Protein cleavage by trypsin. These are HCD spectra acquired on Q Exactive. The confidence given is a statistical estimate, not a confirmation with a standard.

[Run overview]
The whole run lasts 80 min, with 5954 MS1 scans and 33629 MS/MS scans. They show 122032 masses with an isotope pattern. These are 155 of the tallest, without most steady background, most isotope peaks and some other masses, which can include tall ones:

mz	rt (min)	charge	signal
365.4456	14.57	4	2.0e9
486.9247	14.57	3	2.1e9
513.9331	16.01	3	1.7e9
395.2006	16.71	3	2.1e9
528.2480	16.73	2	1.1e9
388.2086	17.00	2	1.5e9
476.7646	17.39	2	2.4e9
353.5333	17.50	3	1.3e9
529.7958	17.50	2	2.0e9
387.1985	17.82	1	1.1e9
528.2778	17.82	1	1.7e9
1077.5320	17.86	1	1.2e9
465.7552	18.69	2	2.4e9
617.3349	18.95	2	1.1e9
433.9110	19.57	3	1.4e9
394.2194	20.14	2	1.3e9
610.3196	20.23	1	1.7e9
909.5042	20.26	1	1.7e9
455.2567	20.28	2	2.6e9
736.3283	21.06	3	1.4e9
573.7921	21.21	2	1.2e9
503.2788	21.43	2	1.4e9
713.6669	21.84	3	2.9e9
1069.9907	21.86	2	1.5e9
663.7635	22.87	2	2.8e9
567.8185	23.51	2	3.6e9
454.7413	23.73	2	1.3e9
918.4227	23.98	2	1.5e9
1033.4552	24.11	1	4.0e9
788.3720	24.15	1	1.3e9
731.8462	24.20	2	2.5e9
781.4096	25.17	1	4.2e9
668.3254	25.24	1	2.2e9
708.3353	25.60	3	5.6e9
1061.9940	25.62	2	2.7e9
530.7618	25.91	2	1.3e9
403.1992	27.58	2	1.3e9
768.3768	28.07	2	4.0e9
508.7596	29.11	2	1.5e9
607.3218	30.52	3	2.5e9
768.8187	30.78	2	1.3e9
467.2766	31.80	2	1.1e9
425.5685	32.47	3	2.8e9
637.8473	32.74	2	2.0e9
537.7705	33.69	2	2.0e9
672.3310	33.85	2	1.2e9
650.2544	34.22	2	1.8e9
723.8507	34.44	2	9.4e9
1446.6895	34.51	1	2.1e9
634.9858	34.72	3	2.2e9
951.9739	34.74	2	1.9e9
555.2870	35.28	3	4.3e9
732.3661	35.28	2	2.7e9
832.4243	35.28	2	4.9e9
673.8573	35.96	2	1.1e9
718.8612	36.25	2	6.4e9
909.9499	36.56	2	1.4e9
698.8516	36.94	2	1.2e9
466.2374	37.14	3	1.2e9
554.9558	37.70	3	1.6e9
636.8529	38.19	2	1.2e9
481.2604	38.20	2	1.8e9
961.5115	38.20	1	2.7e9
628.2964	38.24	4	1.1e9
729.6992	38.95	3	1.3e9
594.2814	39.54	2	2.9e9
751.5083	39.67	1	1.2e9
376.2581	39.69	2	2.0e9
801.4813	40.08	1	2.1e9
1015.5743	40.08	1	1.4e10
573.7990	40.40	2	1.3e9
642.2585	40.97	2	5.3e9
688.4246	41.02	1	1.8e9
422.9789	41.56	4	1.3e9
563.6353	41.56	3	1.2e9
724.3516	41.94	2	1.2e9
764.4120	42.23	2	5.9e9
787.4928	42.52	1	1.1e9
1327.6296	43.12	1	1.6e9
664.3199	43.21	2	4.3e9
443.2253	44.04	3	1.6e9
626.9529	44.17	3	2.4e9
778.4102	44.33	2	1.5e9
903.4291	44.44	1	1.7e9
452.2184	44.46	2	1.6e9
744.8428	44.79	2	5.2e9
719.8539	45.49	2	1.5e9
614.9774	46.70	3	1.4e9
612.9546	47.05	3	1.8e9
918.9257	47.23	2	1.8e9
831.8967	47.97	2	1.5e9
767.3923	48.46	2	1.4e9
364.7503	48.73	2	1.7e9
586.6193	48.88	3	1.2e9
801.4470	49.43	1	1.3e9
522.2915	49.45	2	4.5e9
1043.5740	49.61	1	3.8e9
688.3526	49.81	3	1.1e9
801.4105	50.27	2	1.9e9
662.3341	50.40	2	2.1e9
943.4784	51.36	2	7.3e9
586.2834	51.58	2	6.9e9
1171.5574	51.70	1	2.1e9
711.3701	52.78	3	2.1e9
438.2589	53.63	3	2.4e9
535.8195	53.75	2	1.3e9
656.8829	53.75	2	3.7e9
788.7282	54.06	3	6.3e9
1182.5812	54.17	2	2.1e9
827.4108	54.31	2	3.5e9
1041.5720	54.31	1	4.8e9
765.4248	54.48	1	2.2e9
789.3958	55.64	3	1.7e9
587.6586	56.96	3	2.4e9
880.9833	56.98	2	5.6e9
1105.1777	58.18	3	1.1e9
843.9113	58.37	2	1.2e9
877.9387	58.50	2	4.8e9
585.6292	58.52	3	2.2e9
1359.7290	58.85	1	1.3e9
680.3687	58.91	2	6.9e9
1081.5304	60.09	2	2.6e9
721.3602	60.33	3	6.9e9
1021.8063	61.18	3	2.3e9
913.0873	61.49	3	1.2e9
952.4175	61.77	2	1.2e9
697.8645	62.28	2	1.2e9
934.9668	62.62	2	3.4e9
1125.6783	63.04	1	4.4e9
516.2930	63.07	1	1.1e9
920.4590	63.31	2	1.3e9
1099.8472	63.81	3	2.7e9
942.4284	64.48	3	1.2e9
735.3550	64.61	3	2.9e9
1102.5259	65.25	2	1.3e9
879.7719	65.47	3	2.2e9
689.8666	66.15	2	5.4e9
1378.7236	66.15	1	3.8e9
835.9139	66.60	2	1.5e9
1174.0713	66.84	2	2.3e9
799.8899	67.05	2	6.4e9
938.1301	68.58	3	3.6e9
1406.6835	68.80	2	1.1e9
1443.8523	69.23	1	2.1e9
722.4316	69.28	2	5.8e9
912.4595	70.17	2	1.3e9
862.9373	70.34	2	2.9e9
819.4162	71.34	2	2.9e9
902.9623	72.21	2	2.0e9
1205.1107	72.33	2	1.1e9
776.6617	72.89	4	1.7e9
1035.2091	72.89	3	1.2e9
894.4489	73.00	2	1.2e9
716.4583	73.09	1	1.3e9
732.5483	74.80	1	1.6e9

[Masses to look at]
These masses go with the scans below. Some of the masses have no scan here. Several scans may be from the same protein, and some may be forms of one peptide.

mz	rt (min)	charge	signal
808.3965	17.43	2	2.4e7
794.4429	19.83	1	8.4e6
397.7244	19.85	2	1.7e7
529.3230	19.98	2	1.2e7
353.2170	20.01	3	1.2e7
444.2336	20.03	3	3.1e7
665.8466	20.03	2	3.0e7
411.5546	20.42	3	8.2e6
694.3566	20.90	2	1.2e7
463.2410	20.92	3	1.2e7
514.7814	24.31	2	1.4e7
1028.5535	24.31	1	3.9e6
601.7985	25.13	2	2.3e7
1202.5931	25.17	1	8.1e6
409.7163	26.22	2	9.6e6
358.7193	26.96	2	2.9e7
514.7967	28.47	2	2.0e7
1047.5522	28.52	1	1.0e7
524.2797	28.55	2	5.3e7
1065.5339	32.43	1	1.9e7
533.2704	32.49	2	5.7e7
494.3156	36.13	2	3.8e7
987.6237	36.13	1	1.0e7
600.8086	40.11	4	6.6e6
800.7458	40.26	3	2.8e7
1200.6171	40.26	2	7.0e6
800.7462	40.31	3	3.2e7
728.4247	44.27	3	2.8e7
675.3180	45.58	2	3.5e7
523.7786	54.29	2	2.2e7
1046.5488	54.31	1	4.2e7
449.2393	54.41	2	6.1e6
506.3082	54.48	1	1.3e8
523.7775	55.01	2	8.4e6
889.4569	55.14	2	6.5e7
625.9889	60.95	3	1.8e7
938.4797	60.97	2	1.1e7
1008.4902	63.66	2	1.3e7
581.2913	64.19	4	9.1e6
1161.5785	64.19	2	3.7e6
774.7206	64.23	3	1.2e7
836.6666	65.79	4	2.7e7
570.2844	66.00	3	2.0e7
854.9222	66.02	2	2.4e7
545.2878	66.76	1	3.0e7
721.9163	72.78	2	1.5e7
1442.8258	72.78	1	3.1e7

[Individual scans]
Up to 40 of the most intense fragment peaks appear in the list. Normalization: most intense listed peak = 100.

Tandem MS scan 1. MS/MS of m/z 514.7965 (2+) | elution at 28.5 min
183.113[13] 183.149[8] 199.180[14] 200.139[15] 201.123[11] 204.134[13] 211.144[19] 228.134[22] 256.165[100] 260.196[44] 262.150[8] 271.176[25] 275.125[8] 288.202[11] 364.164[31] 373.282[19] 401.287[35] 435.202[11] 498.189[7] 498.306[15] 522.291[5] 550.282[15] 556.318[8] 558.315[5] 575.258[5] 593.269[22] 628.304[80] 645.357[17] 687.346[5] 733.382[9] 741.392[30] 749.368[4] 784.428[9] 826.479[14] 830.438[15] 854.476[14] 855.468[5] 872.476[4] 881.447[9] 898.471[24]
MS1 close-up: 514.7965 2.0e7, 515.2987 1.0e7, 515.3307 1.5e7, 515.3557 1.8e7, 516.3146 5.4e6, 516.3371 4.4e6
Leading candidate: LNREDLLR (high, 99%)
Identified fragments:
* 288.202 = y2 +LR
* 401.287 = y3 +L
* 645.357 = y5 +ED
* 228.134 = b2 +LN
* 628.304 = b5 +RED
* 741.392 = b6 +L
* 854.476 = b7 +L
* 271.176 = y2-NH3
* 498.306 = y4-H2O
* 784.428 = y6-NH3
* 898.471 = y7-NH3
* 200.139 = a2
* 826.479 = a7
Probably mixed in: TPIHHYSGNNLDLGTAC(+57.02)GK, 4+, precursor 514.50. Ions: y2 204.134, y3 364.164, y4 435.202, y6 593.269, b6 749.368

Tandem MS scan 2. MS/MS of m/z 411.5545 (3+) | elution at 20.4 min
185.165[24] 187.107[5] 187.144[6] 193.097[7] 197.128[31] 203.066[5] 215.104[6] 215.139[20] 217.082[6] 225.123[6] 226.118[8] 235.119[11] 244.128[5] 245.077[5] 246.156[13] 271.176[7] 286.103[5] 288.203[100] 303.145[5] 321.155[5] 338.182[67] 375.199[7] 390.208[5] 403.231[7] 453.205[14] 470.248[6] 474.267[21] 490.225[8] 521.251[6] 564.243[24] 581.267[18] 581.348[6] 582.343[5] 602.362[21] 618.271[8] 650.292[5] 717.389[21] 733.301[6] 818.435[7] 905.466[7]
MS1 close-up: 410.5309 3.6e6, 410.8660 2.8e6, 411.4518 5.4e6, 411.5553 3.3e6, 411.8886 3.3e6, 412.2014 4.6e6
Leading candidate: LVDSTDKADLR (high, 99%)
Identified fragments:
* 288.203 = y2 +LR
* 403.231 = y3 +D
* 474.267 = y4 +A
* 602.362 = y5 +K
* 717.389 = y6 +D
* 818.435 = y7 +T
* 905.466 = y8 +S
* 271.176 = y2-NH3
* 185.165 = a2
* 187.107 = internal VD-CO
* 203.066 = internal DS
* 215.104 = internal VD
* 217.082 = internal TD
* 244.128 = internal DK

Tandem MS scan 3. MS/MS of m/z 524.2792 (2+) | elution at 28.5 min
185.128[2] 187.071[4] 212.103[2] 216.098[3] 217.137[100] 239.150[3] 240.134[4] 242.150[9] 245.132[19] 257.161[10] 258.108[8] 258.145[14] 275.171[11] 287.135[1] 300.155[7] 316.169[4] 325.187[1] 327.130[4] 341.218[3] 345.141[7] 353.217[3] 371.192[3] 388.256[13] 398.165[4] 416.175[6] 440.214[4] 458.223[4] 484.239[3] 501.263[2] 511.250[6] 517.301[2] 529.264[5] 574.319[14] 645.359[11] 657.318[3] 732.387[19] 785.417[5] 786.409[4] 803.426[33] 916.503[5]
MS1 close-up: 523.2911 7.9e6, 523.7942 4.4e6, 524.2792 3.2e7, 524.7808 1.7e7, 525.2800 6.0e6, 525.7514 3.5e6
Leading candidate: MLASAGELQK (high, 99%)
Identified fragments:
* 275.171 = y2 +QK
* 388.256 = y3 +L
* 517.301 = y4 +E
* 574.319 = y5 +G
* 645.359 = y6 +A
* 732.387 = y7 +S
* 803.426 = y8 +A
* 916.503 = y9 +L
* 245.132 = b2 +ML
* 316.169 = b3 +A
* 257.161 = y2-H2O
* 258.145 = y2-NH3
* 785.417 = y8-H2O
* 217.137 = a2
* 185.128 = internal LA
* 187.071 = internal GE
* 216.098 = internal SAG
* 242.150 = internal LQ
* 258.108 = internal AGE
* 287.135 = internal ASAG
* 300.155 = internal GEL
* 345.141 = internal SAGE
* 371.192 = internal ELQ

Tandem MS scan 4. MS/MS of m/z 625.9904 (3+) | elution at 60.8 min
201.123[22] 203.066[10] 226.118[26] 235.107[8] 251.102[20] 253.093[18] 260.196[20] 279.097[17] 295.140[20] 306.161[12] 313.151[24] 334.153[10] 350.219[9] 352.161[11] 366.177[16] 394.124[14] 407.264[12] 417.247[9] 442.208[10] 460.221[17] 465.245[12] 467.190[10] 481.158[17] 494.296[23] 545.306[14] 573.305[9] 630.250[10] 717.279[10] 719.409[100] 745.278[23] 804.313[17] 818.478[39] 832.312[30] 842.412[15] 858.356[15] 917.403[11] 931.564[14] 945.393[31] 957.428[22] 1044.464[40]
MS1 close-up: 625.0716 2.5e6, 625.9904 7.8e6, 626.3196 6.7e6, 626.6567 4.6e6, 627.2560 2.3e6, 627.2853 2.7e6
Leading candidate: LSDYDVDHIVPQSFLK (fairly high, 90%)
Identified fragments:
* 260.196 = y2 +LK
* 407.264 = y3 +F
* 494.296 = y4 +S
* 719.409 = y6 +PQ
* 818.478 = y7 +V
* 931.564 = y8 +I
* 201.123 = b2 +LS
* 945.393 = b8
* 917.403 = a8
* 295.140 = internal PQS-H2O
* 313.151 = internal PQS
* 350.219 = internal HIV
* 352.161 = internal VDH
* 366.177 = internal DHI
* 394.124 = internal DYD
* 460.221 = internal PQSF
* 465.245 = internal VDHI
* 467.190 = internal DVDH
* 481.158 = internal SDYD
* 573.305 = internal PQSFL

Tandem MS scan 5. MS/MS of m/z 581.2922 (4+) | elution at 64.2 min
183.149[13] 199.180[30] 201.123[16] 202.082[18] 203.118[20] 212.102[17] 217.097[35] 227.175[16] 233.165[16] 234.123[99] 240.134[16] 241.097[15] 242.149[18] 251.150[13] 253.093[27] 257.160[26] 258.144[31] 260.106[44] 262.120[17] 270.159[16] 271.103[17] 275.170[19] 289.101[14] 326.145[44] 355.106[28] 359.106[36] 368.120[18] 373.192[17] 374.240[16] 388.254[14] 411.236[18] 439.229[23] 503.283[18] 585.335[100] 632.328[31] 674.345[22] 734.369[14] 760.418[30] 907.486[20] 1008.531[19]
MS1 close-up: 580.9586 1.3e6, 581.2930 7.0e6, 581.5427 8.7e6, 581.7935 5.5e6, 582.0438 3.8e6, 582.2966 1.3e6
Leading candidate: NFMQLIHDDSLTFKEDIQK (fairly high, 90%)
Identified fragments:
* 275.170 = y2 +QK
* 388.254 = y3 +I
* 503.283 = y4 +D
* 632.328 = y5 +E
* 760.418 = y6 +K
* 907.486 = y7 +F
* 1008.531 = y8 +T
* 262.120 = b2 +NF
* 257.160 = y2-H2O
* 258.144 = y2-NH3
* 234.123 = a2
* 368.120 = internal HDD
* 373.192 = internal MQL

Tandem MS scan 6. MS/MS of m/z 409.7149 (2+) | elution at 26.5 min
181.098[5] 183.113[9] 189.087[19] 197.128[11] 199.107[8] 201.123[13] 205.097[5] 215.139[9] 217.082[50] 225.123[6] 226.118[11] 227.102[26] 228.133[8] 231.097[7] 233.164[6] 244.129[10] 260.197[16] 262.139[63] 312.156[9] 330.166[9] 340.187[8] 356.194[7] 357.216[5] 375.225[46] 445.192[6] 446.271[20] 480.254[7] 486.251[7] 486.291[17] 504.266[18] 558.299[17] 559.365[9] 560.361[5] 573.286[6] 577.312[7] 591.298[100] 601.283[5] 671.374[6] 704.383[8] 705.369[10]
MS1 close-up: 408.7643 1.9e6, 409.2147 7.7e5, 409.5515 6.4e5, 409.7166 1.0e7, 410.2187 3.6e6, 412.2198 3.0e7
Leading candidate: GGLSELDK (high, 99%)
Identified fragments:
* 262.139 = y2 +DK
* 375.225 = y3 +L
* 504.266 = y4 +E
* 591.298 = y5 +S
* 704.383 = y6 +L
* 228.133 = b3 +GGL
* 244.129 = y2-H2O
* 357.216 = y3-H2O
* 486.251 = y4-H2O
* 573.286 = y5-H2O
* 183.113 = internal LS-H2O
* 189.087 = internal SE-CO
* 201.123 = internal LS
* 217.082 = internal SE
* 312.156 = internal LSE-H2O
* 330.166 = internal LSE
* 445.192 = internal SELD

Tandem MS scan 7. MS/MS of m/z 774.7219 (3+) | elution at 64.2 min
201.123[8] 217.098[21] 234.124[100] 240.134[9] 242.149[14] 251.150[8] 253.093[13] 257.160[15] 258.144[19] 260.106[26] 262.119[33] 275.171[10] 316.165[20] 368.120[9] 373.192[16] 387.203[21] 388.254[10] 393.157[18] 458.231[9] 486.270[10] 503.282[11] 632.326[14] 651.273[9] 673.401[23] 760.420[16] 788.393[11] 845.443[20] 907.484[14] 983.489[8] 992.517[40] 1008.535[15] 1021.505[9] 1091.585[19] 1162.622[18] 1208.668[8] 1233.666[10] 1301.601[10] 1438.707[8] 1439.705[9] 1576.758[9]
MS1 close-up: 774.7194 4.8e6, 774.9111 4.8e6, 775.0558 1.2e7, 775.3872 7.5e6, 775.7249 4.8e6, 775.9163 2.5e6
Same neutral mass as scan 5, in a different charge state and at about the same time. Shared peaks include that scan's b2, y2, y3, y4, y5, y6, y7 and y8.
Leading candidate: NFMQLIHDDSLTFKEDIQK (high, 99%)
Identified fragments:
* 275.171 = y2 +QK
* 388.254 = y3 +I
* 503.282 = y4 +D
* 632.326 = y5 +E
* 760.420 = y6 +K
* 907.484 = y7 +F
* 1008.535 = y8 +T
* 1438.707 = y12
* 788.393 = y13^2 +H
* 262.119 = b2 +NF
* 393.157 = b3 +M
* 257.160 = y2-H2O
* 258.144 = y2-NH3
* 234.124 = a2
* 201.123 = internal SL
* 242.149 = internal QL
* 251.150 = internal IH
* 253.093 = internal HD
* 260.106 = internal MQ
* 368.120 = internal HDD
* 373.192 = internal MQL
* 1439.705 = y12 iso1

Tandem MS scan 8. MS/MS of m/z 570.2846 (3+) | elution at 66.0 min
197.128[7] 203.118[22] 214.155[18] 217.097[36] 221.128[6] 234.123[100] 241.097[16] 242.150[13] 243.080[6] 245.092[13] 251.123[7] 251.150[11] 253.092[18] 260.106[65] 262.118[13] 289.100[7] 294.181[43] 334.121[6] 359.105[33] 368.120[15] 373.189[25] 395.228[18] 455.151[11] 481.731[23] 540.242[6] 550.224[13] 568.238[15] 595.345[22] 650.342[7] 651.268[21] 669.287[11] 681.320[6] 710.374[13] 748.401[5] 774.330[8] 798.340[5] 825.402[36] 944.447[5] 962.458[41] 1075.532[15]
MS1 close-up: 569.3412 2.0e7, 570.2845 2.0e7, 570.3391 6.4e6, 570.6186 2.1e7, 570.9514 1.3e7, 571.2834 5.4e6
Against scan 5, the neutral mass is about 613.31 Da lighter. Recurring here: scan 5's b2. Moved by the same mass: scan 5's y7 to 294.181 (y2 here), y8 to 395.228 (y3 here).
Leading candidate: NFMQLIHDDSLTFK (high, 99%)
Identified fragments:
* 294.181 = y2 +FK
* 395.228 = y3 +T
* 595.345 = y5 +SL
* 710.374 = y6 +D
* 825.402 = y7 +D
* 962.458 = y8 +H
* 481.731 = y8^2
* 1075.532 = y9 +I
* 262.118 = b2 +NF
* 944.447 = y8-H2O
* 245.092 = b2-NH3
* 234.123 = a2
* 214.155 = internal QL-CO
* 242.150 = internal QL
* 251.150 = internal IH
* 253.092 = internal HD
* 260.106 = internal MQ
* 368.120 = internal HDD
* 373.189 = internal MQL
* 455.151 = internal HDDS

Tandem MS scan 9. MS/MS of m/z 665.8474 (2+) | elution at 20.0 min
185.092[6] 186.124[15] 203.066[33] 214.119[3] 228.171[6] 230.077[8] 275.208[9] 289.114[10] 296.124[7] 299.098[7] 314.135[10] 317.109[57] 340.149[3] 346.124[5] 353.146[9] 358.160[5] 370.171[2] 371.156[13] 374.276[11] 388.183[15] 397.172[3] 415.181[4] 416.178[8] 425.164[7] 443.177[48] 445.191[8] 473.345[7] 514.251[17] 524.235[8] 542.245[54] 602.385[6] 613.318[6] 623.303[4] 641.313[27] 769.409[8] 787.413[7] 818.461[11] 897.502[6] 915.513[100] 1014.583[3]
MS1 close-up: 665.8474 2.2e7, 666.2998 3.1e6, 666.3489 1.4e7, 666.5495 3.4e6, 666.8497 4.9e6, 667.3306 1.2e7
Leading candidate: SDNVPSEEVVKK (high, 99%)
Identified fragments:
* 275.208 = y2 +KK
* 374.276 = y3 +V
* 473.345 = y4 +V
* 602.385 = y5 +E
* 818.461 = y7 +SE
* 915.513 = y8 +P
* 1014.583 = y9 +V
* 203.066 = b2 +SD
* 317.109 = b3 +N
* 416.178 = b4 +V
* 897.502 = y8-H2O
* 613.318 = y11-H2O^2
* 299.098 = b3-H2O
* 289.114 = a3
* 388.183 = a4
* 185.092 = internal PS
* 186.124 = internal NV-CO
* 214.119 = internal NV
* 228.171 = internal VK
* 230.077 = internal DN
* 296.124 = internal PSE-H2O
* 314.135 = internal PSE
* 340.149 = internal EEV-H2O
* 346.124 = internal SEE
* 358.160 = internal EEV
* 443.177 = internal PSEE
* 445.191 = internal SEEV
* 542.245 = internal PSEEV
* 641.313 = internal PSEEVV

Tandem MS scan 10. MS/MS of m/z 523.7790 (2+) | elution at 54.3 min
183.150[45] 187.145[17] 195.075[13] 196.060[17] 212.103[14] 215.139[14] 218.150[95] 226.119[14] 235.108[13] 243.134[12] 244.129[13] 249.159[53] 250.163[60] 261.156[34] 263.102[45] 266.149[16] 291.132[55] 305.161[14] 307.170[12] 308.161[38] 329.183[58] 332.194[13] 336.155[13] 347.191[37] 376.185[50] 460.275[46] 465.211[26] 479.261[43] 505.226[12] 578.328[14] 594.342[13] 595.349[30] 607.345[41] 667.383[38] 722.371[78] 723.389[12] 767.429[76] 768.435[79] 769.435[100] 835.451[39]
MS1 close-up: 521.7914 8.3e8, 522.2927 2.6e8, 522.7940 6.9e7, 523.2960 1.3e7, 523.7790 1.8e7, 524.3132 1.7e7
Leading candidate: NPIDFLEAK (high, 99%)
Identified fragments:
* 218.150 = y2 +AK
* 347.191 = y3 +E
* 460.275 = y4 +L
* 607.345 = y5 +F
* 722.371 = y6 +D
* 835.451 = y7 +I
* 212.103 = b2 +NP
* 329.183 = y3-H2O
* 195.075 = b2-NH3
* 308.161 = b3-NH3
* 376.185 = internal IDF
* 505.226 = internal DFLE
Probably mixed in: AATLLVFANK, 2+, precursor 524.31. Ions: b3 244.129, y2 261.156, y3 332.194, y4 479.261, y5 578.328

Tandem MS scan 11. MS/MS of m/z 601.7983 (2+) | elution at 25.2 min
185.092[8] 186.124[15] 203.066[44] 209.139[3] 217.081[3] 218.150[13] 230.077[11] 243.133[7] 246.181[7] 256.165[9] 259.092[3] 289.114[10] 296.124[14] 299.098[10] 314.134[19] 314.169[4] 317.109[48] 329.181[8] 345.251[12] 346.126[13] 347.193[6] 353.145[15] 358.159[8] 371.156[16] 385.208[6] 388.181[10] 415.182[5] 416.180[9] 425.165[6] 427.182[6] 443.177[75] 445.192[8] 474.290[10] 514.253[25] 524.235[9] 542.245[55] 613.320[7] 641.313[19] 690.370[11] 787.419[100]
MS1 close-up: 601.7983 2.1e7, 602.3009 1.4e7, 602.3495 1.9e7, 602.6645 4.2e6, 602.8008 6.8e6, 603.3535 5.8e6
Compared with scan 9, this peptide measures about 128.10 Da lighter. Shared peaks include scan 9's b2, b3 and b4. Shifted by that mass: that scan's y3 to 246.181 (y2 here), y4 to 345.251 (y3 here), y5 to 474.290 (y4 here), y7 to 690.370 (y6 here), y8 to 787.419 (y7 here).
Leading candidate: SDNVPSEEVVK (high, 99%)
Identified fragments:
* 246.181 = y2 +VK
* 345.251 = y3 +V
* 474.290 = y4 +E
* 690.370 = y6 +SE
* 787.419 = y7 +P
* 203.066 = b2 +SD
* 317.109 = b3 +N
* 416.180 = b4 +V
* 385.208 = y7-H2O^2
* 299.098 = b3-H2O
* 289.114 = a3
* 388.181 = a4
* 296.124 = internal PSE-H2O
* 314.134 = internal PSE
* 346.126 = internal SEE
* 358.159 = internal EEV
* 443.177 = internal PSEE
* 445.192 = internal SEEV
* 542.245 = internal PSEEV
* 641.313 = internal PSEEVV

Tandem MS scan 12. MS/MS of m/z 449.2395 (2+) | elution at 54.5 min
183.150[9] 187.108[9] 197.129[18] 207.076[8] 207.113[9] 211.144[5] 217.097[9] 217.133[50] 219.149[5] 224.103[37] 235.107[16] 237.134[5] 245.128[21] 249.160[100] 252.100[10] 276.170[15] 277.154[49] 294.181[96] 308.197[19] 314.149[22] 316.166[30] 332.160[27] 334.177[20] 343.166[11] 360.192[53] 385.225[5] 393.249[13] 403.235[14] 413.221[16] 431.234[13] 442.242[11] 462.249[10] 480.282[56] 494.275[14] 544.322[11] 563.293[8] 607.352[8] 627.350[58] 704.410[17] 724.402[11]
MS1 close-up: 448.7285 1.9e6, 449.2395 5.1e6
Leading candidate: not identified

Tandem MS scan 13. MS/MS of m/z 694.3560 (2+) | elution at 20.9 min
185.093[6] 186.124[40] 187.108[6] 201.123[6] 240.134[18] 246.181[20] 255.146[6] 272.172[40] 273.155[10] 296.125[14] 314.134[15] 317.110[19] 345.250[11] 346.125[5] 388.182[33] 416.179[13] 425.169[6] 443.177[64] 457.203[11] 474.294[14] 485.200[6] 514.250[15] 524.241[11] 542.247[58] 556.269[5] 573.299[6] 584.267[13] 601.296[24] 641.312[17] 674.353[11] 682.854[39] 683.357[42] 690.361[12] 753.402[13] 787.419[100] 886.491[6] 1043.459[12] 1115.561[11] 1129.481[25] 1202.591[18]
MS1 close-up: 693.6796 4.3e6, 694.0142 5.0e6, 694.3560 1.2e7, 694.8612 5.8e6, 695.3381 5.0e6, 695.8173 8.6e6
Relative to scan 11, the neutral mass is about 185.12 Da heavier. The peaks in common include scan 11's y2, y3, y4, y6 and y7. Shifted by that mass: that scan's b2 to 388.182 (b4 here), b4 to 601.296 (b6 here).
Leading candidate: GKSDNVPSEEVVK (high, 99%)
Identified fragments:
* 246.181 = y2 +VK
* 345.250 = y3 +V
* 474.294 = y4 +E
* 690.361 = y6 +SE
* 787.419 = y7 +P
* 886.491 = y8 +V
* 1115.561 = y10 +DN
* 1202.591 = y11 +S
* 186.124 = b2 +GK
* 273.155 = b3 +S
* 388.182 = b4 +D
* 601.296 = b6 +NV
* 1043.459 = b10
* 255.146 = b3-H2O
* 485.200 = b5-NH3
* 584.267 = b6-NH3
* 573.299 = a6
* 185.093 = internal PS
* 296.125 = internal PSE-H2O
* 314.134 = internal PSE
* 317.110 = internal SDN
* 346.125 = internal SEE
* 416.179 = internal SDNV
* 443.177 = internal PSEE
* 542.247 = internal PSEEV
* 641.312 = internal PSEEVV

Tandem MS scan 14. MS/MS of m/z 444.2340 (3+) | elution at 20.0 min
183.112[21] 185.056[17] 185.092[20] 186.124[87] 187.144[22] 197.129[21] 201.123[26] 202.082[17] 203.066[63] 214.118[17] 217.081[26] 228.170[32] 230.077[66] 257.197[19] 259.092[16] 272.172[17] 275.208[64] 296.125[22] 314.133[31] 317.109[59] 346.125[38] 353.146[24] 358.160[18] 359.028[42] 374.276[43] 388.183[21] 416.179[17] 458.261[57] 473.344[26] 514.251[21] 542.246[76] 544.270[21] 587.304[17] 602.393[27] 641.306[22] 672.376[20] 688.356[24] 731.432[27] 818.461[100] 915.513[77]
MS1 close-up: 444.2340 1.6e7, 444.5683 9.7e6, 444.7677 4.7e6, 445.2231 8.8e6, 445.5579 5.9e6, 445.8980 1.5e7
Same neutral mass as scan 9, in a different charge state and at about the same time. The peaks in common include that scan's b3, b4, y2, y3, y4, y5, y7 and y8.
Leading candidate: SDNVPSEEVVKK (high, 99%)
Identified fragments:
* 275.208 = y2 +KK
* 374.276 = y3 +V
* 473.344 = y4 +V
* 602.393 = y5 +E
* 731.432 = y6 +E
* 818.461 = y7 +S
* 915.513 = y8 +P
* 458.261 = y8^2
* 203.066 = b2 +SD
* 317.109 = b3 +N
* 416.179 = b4 +V
* 257.197 = y2-H2O
* 185.056 = b2-H2O
* 388.183 = a4
* 185.092 = internal PS
* 186.124 = internal NV-CO
* 197.129 = internal VP
* 202.082 = internal DN-CO
* 214.118 = internal NV
* 217.081 = internal SE
* 228.170 = internal VK
* 230.077 = internal DN
* 259.092 = internal EE
* 296.125 = internal PSE-H2O
* 314.133 = internal PSE
* 346.125 = internal SEE
* 358.160 = internal EEV
* 542.246 = internal PSEEV

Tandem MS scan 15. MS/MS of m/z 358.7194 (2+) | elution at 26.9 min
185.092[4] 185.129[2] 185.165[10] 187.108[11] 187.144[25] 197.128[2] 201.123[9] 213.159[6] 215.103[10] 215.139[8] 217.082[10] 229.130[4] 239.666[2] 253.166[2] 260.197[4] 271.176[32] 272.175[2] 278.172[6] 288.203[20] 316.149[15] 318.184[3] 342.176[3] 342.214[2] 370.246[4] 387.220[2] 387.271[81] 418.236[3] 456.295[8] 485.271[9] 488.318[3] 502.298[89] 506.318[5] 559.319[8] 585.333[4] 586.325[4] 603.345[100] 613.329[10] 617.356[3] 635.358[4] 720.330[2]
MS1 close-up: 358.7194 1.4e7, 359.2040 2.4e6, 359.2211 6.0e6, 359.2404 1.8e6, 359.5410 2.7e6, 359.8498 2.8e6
Leading candidate: none found

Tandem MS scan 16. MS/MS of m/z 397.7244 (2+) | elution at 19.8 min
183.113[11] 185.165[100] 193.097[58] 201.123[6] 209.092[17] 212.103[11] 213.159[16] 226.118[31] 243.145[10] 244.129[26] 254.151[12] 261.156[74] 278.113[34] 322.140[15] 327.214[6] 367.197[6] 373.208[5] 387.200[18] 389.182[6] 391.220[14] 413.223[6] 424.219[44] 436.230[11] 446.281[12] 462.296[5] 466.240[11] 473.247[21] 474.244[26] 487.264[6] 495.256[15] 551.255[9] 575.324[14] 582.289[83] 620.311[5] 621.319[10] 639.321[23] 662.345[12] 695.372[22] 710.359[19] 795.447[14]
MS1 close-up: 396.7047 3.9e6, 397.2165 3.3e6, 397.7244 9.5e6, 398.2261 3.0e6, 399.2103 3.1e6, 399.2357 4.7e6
Leading candidate: VLSAYNK (high, 99%)
Identified fragments:
* 261.156 = y2 +NK
* 424.219 = y3 +Y
* 495.256 = y4 +A
* 582.289 = y5 +S
* 695.372 = y6 +L
* 213.159 = b2 +VL
* 243.145 = y2-H2O
* 244.129 = y2-NH3
* 185.165 = a2
* 183.113 = internal LS-H2O
* 201.123 = internal LS
* 278.113 = internal YN
* 322.140 = internal SAY

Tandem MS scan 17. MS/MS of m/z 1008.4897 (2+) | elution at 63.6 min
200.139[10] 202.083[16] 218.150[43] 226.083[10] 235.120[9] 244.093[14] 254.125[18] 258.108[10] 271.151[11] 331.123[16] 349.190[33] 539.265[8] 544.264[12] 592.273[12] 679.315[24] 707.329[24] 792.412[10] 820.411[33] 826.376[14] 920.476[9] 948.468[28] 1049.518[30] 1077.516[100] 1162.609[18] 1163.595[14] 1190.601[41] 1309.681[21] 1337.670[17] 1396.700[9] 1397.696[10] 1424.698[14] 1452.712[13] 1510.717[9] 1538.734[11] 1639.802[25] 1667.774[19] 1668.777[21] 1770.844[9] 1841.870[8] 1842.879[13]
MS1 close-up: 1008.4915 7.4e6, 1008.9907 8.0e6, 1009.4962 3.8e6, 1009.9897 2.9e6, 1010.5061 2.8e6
Leading candidate: NRIC(+57.02)YLQEIFSNEMAK (high, 99%)
Identified fragments:
* 218.150 = y2 +AK
* 349.190 = y3 +M
* 592.273 = y5 +NE
* 679.315 = y6 +S
* 826.376 = y7 +F
* 271.151 = b2 +NR
* 544.264 = b4 +IC(+57.02)
* 707.329 = b5 +Y
* 820.411 = b6 +L
* 948.468 = b7 +Q
* 1077.516 = b8 +E
* 539.265 = b8^2
* 1190.601 = b9 +I
* 1337.670 = b10 +F
* 1424.698 = b11 +S
* 1538.734 = b12 +N
* 1667.774 = b13 +E
* 200.139 = y2-H2O
* 254.125 = b2-NH3
* 792.412 = a6
* 920.476 = a7
* 1049.518 = a8
* 1162.609 = a9
* 1396.700 = a11
* 202.083 = internal SN
* 226.083 = internal NE-H2O
* 244.093 = internal NE
* 258.108 = internal QE
* 331.123 = internal SNE
* 1397.696 = a11 iso1
* 1668.777 = b13 iso1

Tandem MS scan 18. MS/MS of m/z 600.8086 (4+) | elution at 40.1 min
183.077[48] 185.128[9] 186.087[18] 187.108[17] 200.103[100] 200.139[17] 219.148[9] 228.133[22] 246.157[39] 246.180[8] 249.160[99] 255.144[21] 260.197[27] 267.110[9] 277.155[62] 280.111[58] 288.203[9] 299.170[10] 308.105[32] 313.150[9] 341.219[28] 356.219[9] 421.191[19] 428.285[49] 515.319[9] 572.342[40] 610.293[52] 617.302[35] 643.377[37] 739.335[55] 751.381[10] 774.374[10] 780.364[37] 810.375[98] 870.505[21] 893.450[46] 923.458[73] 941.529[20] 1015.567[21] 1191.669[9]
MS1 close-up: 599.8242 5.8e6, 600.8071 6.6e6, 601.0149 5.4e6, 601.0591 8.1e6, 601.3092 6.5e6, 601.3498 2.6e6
Leading candidate: AQVSGQGDSLHEHIANLAGSPAIK (fairly high, 90%)
Identified fragments:
* 260.197 = y2 +IK
* 428.285 = y4 +PA
* 515.319 = y5 +S
* 572.342 = y6 +G
* 643.377 = y7 +A
* 870.505 = y9 +NL
* 941.529 = y10 +A
* 1191.669 = y12 +HI
* 200.103 = b2 +AQ
* 299.170 = b3 +V
* 610.293 = b18^3
* 249.160 = y5-H2O^2
* 183.077 = b2-NH3
* 185.128 = internal IA
* 186.087 = internal GQ
* 187.108 = internal VS
* 200.139 = internal QV-CO
* 228.133 = internal QV
* 267.110 = internal HE
* 313.150 = internal AGSP

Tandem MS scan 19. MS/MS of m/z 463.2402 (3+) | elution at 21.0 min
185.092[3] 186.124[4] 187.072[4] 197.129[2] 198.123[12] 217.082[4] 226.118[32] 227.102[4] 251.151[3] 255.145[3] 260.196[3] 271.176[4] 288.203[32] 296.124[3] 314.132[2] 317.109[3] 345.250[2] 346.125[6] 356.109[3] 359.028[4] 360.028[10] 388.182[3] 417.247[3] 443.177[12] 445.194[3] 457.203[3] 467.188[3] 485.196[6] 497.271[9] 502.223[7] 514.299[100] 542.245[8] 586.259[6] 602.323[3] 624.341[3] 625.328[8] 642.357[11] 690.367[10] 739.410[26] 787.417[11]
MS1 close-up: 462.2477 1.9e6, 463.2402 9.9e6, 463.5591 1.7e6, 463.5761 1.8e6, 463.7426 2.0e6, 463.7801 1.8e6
The same neutral mass as scan 13, at another charge and at about the same time. The peaks in common include that scan's b2, b4, y3, y6 and y7.
Leading candidate: GKSDNVPSEEVVK (fairly high, 90%)
Identified fragments:
* 345.250 = y3 +VVK
* 690.367 = y6 +SEE
* 787.417 = y7 +P
* 186.124 = b2 +GK
* 388.182 = b4 +SD
* 502.223 = b5 +N
* 255.145 = b3-H2O
* 485.196 = b5-NH3

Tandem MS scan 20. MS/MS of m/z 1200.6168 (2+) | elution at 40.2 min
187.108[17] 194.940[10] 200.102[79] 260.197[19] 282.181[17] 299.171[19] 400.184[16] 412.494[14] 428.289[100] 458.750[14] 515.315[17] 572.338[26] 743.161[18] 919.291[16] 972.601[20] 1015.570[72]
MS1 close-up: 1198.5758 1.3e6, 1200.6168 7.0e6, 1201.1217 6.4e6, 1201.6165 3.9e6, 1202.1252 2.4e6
The same neutral mass as scan 18, at another charge and at about the same time. The peaks in common include that scan's b2, b3, y2, y4, y5 and y6.
Leading candidate: AQVSGQGDSLHEHIANLAGSPAIK (fairly high, 90%)
Identified fragments:
* 260.197 = y2 +IK
* 428.289 = y4 +PA
* 515.315 = y5 +S
* 572.338 = y6 +G
* 200.102 = b2 +AQ
* 299.171 = b3 +V
* 187.108 = internal VS
* 282.181 = internal PAI

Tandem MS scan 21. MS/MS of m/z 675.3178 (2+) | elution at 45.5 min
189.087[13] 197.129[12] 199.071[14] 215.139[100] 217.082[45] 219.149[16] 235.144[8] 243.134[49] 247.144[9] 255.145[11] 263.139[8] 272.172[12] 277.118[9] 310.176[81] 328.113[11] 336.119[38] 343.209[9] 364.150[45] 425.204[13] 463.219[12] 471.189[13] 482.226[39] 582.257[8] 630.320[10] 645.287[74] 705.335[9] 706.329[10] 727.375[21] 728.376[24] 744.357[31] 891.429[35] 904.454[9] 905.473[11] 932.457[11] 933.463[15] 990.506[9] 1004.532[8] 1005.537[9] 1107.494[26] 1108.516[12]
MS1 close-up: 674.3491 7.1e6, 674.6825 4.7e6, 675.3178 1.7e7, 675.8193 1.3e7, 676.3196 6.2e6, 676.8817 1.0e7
Leading candidate: LESEFVYGDYK (high, 99%)
Identified fragments:
* 310.176 = y2 +YK
* 425.204 = y3 +D
* 482.226 = y4 +G
* 645.287 = y5 +Y
* 744.357 = y6 +V
* 891.429 = y7 +F
* 1107.494 = y9 +SE
* 243.134 = b2 +LE
* 215.139 = a2
* 189.087 = internal ES-CO
* 199.071 = internal ES-H2O
* 217.082 = internal ES
* 219.149 = internal FV-CO
* 235.144 = internal VY-CO
* 247.144 = internal FV
* 263.139 = internal VY
* 277.118 = internal EF
* 336.119 = internal YGD
* 364.150 = internal SEF
* 463.219 = internal SEFV
Probably mixed in: SRFGDAAVGAVVYPSAEAPR, 3+, precursor 674.01. Ions: y2 272.172, y3 343.209, y6 630.320, b7 705.335, y7 727.375, b10 932.457

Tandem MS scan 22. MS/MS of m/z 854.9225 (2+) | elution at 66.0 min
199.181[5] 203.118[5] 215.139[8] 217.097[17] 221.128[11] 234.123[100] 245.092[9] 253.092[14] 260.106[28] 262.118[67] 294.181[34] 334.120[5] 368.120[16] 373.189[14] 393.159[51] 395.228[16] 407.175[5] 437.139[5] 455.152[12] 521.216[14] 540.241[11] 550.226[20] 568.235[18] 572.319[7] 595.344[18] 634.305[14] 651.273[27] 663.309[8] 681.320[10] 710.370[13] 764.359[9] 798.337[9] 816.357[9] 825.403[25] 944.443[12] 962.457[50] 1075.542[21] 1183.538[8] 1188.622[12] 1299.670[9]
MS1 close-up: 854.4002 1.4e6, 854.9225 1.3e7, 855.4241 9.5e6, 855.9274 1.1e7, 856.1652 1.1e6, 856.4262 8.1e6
The same neutral mass as scan 8, at another charge and at about the same time. Recurring here: scan 8's b2, y2, y3, y5, y6, y7, y8 and y9.
Leading candidate: NFMQLIHDDSLTFK (high, 99%)
Identified fragments:
* 294.181 = y2 +FK
* 395.228 = y3 +T
* 595.344 = y5 +SL
* 710.370 = y6 +D
* 825.403 = y7 +D
* 962.457 = y8 +H
* 1075.542 = y9 +I
* 1188.622 = y10 +L
* 262.118 = b2 +NF
* 393.159 = b3 +M
* 521.216 = b4 +Q
* 634.305 = b5 +L
* 944.443 = y8-H2O
* 1299.670 = y11-NH3
* 245.092 = b2-NH3
* 234.123 = a2
* 215.139 = internal LT
* 253.092 = internal HD
* 260.106 = internal MQ
* 368.120 = internal HDD
* 373.189 = internal MQL
* 407.175 = internal FMQ
* 455.152 = internal HDDS

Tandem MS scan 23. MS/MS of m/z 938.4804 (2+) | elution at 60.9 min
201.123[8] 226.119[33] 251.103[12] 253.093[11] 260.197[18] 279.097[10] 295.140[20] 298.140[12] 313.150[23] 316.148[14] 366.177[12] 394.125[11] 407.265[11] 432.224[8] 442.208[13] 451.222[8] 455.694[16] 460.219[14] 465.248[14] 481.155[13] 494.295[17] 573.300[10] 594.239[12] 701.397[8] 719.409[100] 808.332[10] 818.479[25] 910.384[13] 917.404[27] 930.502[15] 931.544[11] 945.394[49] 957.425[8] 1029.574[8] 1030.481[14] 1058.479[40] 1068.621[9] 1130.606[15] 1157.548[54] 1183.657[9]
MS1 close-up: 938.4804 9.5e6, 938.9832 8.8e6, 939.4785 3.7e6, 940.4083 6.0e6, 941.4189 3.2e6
The same neutral mass as scan 4, at another charge and at about the same time. Recurring here: that scan's b2, b8, y2, y3, y4, y6 and y7.
Leading candidate: LSDYDVDHIVPQSFLK (high, 99%)
Identified fragments:
* 260.197 = y2 +LK
* 407.265 = y3 +F
* 494.295 = y4 +S
* 719.409 = y6 +PQ
* 818.479 = y7 +V
* 1068.621 = y9 +HI
* 1183.657 = y10 +D
* 201.123 = b2 +LS
* 316.148 = b3 +D
* 594.239 = b5 +YD
* 808.332 = b7 +VD
* 945.394 = b8 +H
* 1058.479 = b9 +I
* 1157.548 = b10 +V
* 701.397 = y6-H2O
* 298.140 = b3-H2O
* 917.404 = a8
* 1030.481 = a9
* 226.119 = internal PQ
* 251.103 = internal DY-CO
* 253.093 = internal DH
* 279.097 = internal DY
* 295.140 = internal PQS-H2O
* 313.150 = internal PQS
* 366.177 = internal DHI
* 394.125 = internal DYD
* 460.219 = internal PQSF
* 465.248 = internal VDHI
* 481.155 = internal SDYD
* 573.300 = internal PQSFL

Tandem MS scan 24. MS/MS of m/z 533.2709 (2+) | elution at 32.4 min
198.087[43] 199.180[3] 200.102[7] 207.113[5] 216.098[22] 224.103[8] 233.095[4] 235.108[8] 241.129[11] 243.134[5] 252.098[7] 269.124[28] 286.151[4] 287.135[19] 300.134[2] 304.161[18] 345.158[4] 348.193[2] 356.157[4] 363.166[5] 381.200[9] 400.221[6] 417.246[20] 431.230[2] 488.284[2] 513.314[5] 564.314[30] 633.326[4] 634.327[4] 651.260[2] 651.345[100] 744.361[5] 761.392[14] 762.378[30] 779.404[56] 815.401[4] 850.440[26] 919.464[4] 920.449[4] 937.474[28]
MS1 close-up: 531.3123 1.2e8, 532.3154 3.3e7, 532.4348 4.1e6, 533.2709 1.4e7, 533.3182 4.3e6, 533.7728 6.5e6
Leading candidate: GASAQSFIER (high, 99%)
Identified fragments:
* 304.161 = y2 +ER
* 417.246 = y3 +I
* 564.314 = y4 +F
* 651.345 = y5 +S
* 779.404 = y6 +Q
* 850.440 = y7 +A
* 937.474 = y8 +S
* 216.098 = b3 +GAS
* 287.135 = b4 +A
* 762.378 = b8
* 286.151 = y2-H2O
* 400.221 = y3-NH3
* 761.392 = y6-H2O
* 381.200 = y6-H2O^2
* 919.464 = y8-H2O
* 920.449 = y8-NH3
* 198.087 = b3-H2O
* 269.124 = b4-H2O
* 744.361 = b8-H2O
* 200.102 = internal AQ
* 207.113 = internal SF-CO
* 235.108 = internal SF
* 243.134 = internal IE
* 345.158 = internal QSF-H2O
* 348.193 = internal SFI
* 363.166 = internal QSF

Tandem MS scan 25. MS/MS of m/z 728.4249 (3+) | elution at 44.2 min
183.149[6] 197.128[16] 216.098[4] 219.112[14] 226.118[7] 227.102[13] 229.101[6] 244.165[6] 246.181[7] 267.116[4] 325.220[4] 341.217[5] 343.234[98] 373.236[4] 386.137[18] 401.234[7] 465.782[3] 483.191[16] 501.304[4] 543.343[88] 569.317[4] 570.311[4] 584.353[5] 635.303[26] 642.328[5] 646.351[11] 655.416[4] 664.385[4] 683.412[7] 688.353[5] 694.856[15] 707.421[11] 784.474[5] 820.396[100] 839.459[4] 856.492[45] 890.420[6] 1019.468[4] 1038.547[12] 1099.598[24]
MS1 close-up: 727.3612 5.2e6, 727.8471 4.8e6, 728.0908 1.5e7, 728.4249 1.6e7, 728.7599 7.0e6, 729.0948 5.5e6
Leading candidate: LRSNLVTLSDKVPLSQQGVK as its M+1 isotope (fairly high, 90%)
Identified fragments:
* 246.181 = y2 +VK
* 646.351 = y6
* 856.492 = y8 +PL
* 584.353 = b5
* 683.412 = b6 +V
* 784.474 = b7 +T
* 1099.598 = b10 +LSD
* 839.459 = y8-NH3

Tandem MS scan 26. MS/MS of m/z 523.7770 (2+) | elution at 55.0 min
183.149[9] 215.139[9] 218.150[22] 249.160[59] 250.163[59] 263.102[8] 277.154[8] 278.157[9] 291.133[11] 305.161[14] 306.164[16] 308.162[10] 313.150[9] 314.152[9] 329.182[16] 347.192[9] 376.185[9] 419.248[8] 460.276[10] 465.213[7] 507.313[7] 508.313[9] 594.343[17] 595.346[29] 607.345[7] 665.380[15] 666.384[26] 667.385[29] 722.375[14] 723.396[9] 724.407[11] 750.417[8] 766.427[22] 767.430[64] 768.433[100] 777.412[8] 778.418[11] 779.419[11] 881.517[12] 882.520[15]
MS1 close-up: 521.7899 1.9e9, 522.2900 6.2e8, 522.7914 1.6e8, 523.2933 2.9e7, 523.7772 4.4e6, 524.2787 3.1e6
Same precursor as scan 10. Recurring here: that scan's y2, y3, y4, y5 and y6.
Leading candidate: NPIDFLEAK (fairly high, 90%)
Identified fragments:
* 218.150 = y2 +AK
* 347.192 = y3 +E
* 460.276 = y4 +L
* 607.345 = y5 +F
* 722.375 = y6 +D
* 329.182 = y3-H2O
* 308.162 = b3-NH3

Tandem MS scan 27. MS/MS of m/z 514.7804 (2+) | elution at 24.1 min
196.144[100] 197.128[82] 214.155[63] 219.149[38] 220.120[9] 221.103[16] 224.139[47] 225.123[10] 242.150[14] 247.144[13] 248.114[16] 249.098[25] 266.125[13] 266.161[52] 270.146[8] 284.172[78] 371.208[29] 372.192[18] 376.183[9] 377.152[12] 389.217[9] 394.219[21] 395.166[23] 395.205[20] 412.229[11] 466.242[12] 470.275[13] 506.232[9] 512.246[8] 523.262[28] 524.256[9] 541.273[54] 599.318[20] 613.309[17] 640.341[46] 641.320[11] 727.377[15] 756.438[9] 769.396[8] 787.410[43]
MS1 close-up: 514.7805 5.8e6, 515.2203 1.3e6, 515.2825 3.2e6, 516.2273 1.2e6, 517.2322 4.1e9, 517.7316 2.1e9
Leading candidate: QLFVEQHK (high, 99%)
Identified fragments:
* 284.172 = y2 +HK
* 412.229 = y3 +Q
* 541.273 = y4 +E
* 640.341 = y5 +V
* 787.410 = y6 +F
* 242.150 = b2 +QL
* 389.217 = b3 +F
* 266.161 = y2-H2O
* 394.219 = y3-H2O
* 395.205 = y3-NH3
* 523.262 = y4-H2O
* 769.396 = y6-H2O
* 224.139 = b2-H2O
* 225.123 = b2-NH3
* 371.208 = b3-H2O
* 372.192 = b3-NH3
* 470.275 = b4-H2O
* 599.318 = b5-H2O
* 727.377 = b6-H2O
* 214.155 = a2
* 219.149 = internal FV-CO
* 247.144 = internal FV
* 266.125 = internal QH
* 395.166 = internal EQH

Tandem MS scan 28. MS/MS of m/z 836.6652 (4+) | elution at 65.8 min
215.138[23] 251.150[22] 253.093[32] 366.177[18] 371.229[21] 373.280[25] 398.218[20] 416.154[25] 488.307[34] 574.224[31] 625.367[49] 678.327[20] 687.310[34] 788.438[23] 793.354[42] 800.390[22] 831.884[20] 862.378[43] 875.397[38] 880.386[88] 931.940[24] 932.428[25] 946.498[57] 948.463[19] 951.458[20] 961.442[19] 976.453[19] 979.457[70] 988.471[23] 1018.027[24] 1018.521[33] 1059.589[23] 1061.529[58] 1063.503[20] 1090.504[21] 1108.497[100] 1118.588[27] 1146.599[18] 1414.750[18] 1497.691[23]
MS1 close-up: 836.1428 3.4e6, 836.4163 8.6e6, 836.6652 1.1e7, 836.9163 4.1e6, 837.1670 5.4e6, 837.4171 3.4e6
Leading candidate: KIEC(+57.02)FDSVEISGVEDRFNASLGTYHDLLK as its M+1 isotope (high, 99%)
Identified fragments:
* 373.280 = y3 +LLK
* 488.307 = y4 +D
* 625.367 = y5 +H
* 788.438 = y6 +Y
* 946.498 = y8 +GT
* 1059.589 = y9 +L
* 1018.027 = y18^2
* 1061.529 = y19^2 +S
* 371.229 = b3 +KIE
* 678.327 = b5 +C(+57.02)F
* 793.354 = b6 +D
* 880.386 = b7 +S
* 979.457 = b8 +V
* 1108.497 = b9 +E
* 1063.503 = b18^2
* 862.378 = b7-H2O
* 961.442 = b8-H2O
* 951.458 = a8
* 253.093 = internal HD
* 366.177 = internal HDL
* 416.154 = internal YHD
* 1018.521 = y18^2 iso1

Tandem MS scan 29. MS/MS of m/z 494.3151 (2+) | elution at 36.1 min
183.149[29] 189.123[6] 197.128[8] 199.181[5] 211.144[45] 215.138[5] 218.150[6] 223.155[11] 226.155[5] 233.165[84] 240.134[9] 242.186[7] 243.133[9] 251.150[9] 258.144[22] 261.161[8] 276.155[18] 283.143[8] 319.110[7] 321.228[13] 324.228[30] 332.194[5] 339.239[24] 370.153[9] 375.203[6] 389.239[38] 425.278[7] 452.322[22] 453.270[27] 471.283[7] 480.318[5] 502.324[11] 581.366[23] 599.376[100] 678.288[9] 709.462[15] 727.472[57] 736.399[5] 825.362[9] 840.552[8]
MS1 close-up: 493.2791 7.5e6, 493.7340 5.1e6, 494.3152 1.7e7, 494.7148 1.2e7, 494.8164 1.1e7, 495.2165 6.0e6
Leading candidate: FIKPILEK (high, 99%)
Identified fragments:
* 276.155 = y2 +EK
* 389.239 = y3 +L
* 502.324 = y4 +I
* 599.376 = y5 +P
* 727.472 = y6 +K
* 840.552 = y7 +I
* 261.161 = b2 +FI
* 258.144 = y2-H2O
* 581.366 = y5-H2O
* 709.462 = y6-H2O
* 233.165 = a2
* 183.149 = internal PI-CO
* 211.144 = internal PI
* 215.138 = internal LE-CO
* 226.155 = internal KP
* 242.186 = internal IK
* 243.133 = internal LE
* 324.228 = internal PIL
* 339.239 = internal IKP
* 452.322 = internal IKPI
* 453.270 = internal PILE

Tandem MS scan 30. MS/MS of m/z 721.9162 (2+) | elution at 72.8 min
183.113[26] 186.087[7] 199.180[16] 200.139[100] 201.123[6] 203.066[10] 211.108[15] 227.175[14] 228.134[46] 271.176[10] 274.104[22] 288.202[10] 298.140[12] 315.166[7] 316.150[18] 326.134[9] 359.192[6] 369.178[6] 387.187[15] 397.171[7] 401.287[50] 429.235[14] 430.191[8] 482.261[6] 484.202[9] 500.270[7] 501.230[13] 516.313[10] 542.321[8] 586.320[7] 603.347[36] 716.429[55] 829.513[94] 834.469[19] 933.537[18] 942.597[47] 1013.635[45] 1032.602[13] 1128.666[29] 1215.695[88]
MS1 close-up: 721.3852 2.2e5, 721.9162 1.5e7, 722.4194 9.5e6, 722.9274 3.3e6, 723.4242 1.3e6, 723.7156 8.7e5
Leading candidate: NLSDAILLSDILR (high, 99%)
Identified fragments:
* 288.202 = y2 +LR
* 401.287 = y3 +I
* 516.313 = y4 +D
* 603.347 = y5 +S
* 716.429 = y6 +L
* 829.513 = y7 +L
* 942.597 = y8 +I
* 1013.635 = y9 +A
* 1128.666 = y10 +D
* 1215.695 = y11 +S
* 228.134 = b2 +NL
* 315.166 = b3 +S
* 430.191 = b4 +D
* 501.230 = b5 +A
* 271.176 = y2-NH3
* 586.320 = y5-NH3
* 211.108 = b2-NH3
* 298.140 = b3-NH3
* 484.202 = b5-NH3
* 200.139 = a2
* 183.113 = internal LS-H2O
* 199.180 = internal IL-CO
* 201.123 = internal LS
* 203.066 = internal SD
* 227.175 = internal IL
* 274.104 = internal SDA
* 316.150 = internal LSD
* 387.187 = internal LSDA
* 429.235 = internal LLSD

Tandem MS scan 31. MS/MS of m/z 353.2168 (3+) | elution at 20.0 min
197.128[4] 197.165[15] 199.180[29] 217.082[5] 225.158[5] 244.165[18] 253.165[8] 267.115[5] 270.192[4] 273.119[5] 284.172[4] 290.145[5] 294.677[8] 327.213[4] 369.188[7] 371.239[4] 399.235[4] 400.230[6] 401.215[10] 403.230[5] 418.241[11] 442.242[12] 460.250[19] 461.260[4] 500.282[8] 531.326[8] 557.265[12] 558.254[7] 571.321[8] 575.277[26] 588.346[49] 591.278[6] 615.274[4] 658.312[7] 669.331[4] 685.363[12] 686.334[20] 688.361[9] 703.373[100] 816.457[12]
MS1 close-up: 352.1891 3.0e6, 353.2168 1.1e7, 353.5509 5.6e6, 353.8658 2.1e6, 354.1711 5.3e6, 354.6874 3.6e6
Leading candidate: KLIN(+0.98)GIRDK (high, 99%)
Identified fragments:
* 418.241 = y3 +RDK
* 531.326 = y4 +I
* 588.346 = y5 +G
* 294.677 = y5^2
* 703.373 = y6 +N(+0.98)
* 816.457 = y7 +I
* 400.230 = y3-H2O
* 401.215 = y3-NH3
* 571.321 = y5-NH3
* 685.363 = y6-H2O
* 225.158 = b2-NH3
* 270.192 = internal IR
* 327.213 = internal GIR
* 442.242 = internal N(+0.98)GIR

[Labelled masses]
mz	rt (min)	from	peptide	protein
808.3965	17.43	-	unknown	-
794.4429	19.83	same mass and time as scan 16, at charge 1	VLSAYNK	-
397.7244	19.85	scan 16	VLSAYNK	-
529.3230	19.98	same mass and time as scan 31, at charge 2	KLIN(+0.98)GIRDK	-
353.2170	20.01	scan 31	KLIN(+0.98)GIRDK	-
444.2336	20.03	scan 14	SDNVPSEEVVKK	-
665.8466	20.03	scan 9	SDNVPSEEVVKK	-
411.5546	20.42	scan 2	LVDSTDKADLR	-
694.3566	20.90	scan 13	GKSDNVPSEEVVK	-
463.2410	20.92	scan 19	GKSDNVPSEEVVK	-
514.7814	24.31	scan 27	QLFVEQHK	-
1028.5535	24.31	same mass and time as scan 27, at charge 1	QLFVEQHK	-
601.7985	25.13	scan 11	SDNVPSEEVVK	-
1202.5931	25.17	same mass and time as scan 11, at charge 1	SDNVPSEEVVK	-
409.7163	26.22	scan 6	GGLSELDK	-
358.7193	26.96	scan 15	unknown	-
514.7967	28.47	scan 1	LNREDLLR	-
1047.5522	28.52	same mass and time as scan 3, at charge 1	MLASAGELQK	-
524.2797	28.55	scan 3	MLASAGELQK	-
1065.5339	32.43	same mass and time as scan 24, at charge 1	GASAQSFIER	-
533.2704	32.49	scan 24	GASAQSFIER	-
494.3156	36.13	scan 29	FIKPILEK	-
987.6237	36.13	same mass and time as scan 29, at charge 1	FIKPILEK	-
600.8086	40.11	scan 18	AQVSGQGDSLHEHIANLAGSPAIK	-
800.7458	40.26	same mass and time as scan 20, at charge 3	AQVSGQGDSLHEHIANLAGSPAIK	-
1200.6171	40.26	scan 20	AQVSGQGDSLHEHIANLAGSPAIK	-
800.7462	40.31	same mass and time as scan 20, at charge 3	AQVSGQGDSLHEHIANLAGSPAIK	-
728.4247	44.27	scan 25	LRSNLVTLSDKVPLSQQGVK as its M+1 isotope	3-oxo-5-alpha-steroid 4-dehydrogenase (E9AXQ9)
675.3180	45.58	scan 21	LESEFVYGDYK	-
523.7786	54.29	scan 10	NPIDFLEAK	-
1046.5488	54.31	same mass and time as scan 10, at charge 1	NPIDFLEAK	-
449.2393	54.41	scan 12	unknown	-
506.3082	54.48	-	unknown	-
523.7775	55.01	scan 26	NPIDFLEAK	-
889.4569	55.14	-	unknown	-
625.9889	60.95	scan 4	LSDYDVDHIVPQSFLK	-
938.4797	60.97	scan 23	LSDYDVDHIVPQSFLK	-
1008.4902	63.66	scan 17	NRIC(+57.02)YLQEIFSNEMAK	-
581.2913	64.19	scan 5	NFMQLIHDDSLTFKEDIQK	-
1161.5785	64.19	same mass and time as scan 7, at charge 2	NFMQLIHDDSLTFKEDIQK	-
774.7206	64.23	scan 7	NFMQLIHDDSLTFKEDIQK	-
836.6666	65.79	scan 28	KIEC(+57.02)FDSVEISGVEDRFNASLGTYHDLLK as its M+1 isotope	-
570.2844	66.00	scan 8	NFMQLIHDDSLTFK	-
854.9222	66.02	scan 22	NFMQLIHDDSLTFK	-
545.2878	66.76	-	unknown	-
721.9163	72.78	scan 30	NLSDAILLSDILR	-
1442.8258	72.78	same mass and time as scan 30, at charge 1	NLSDAILLSDILR	-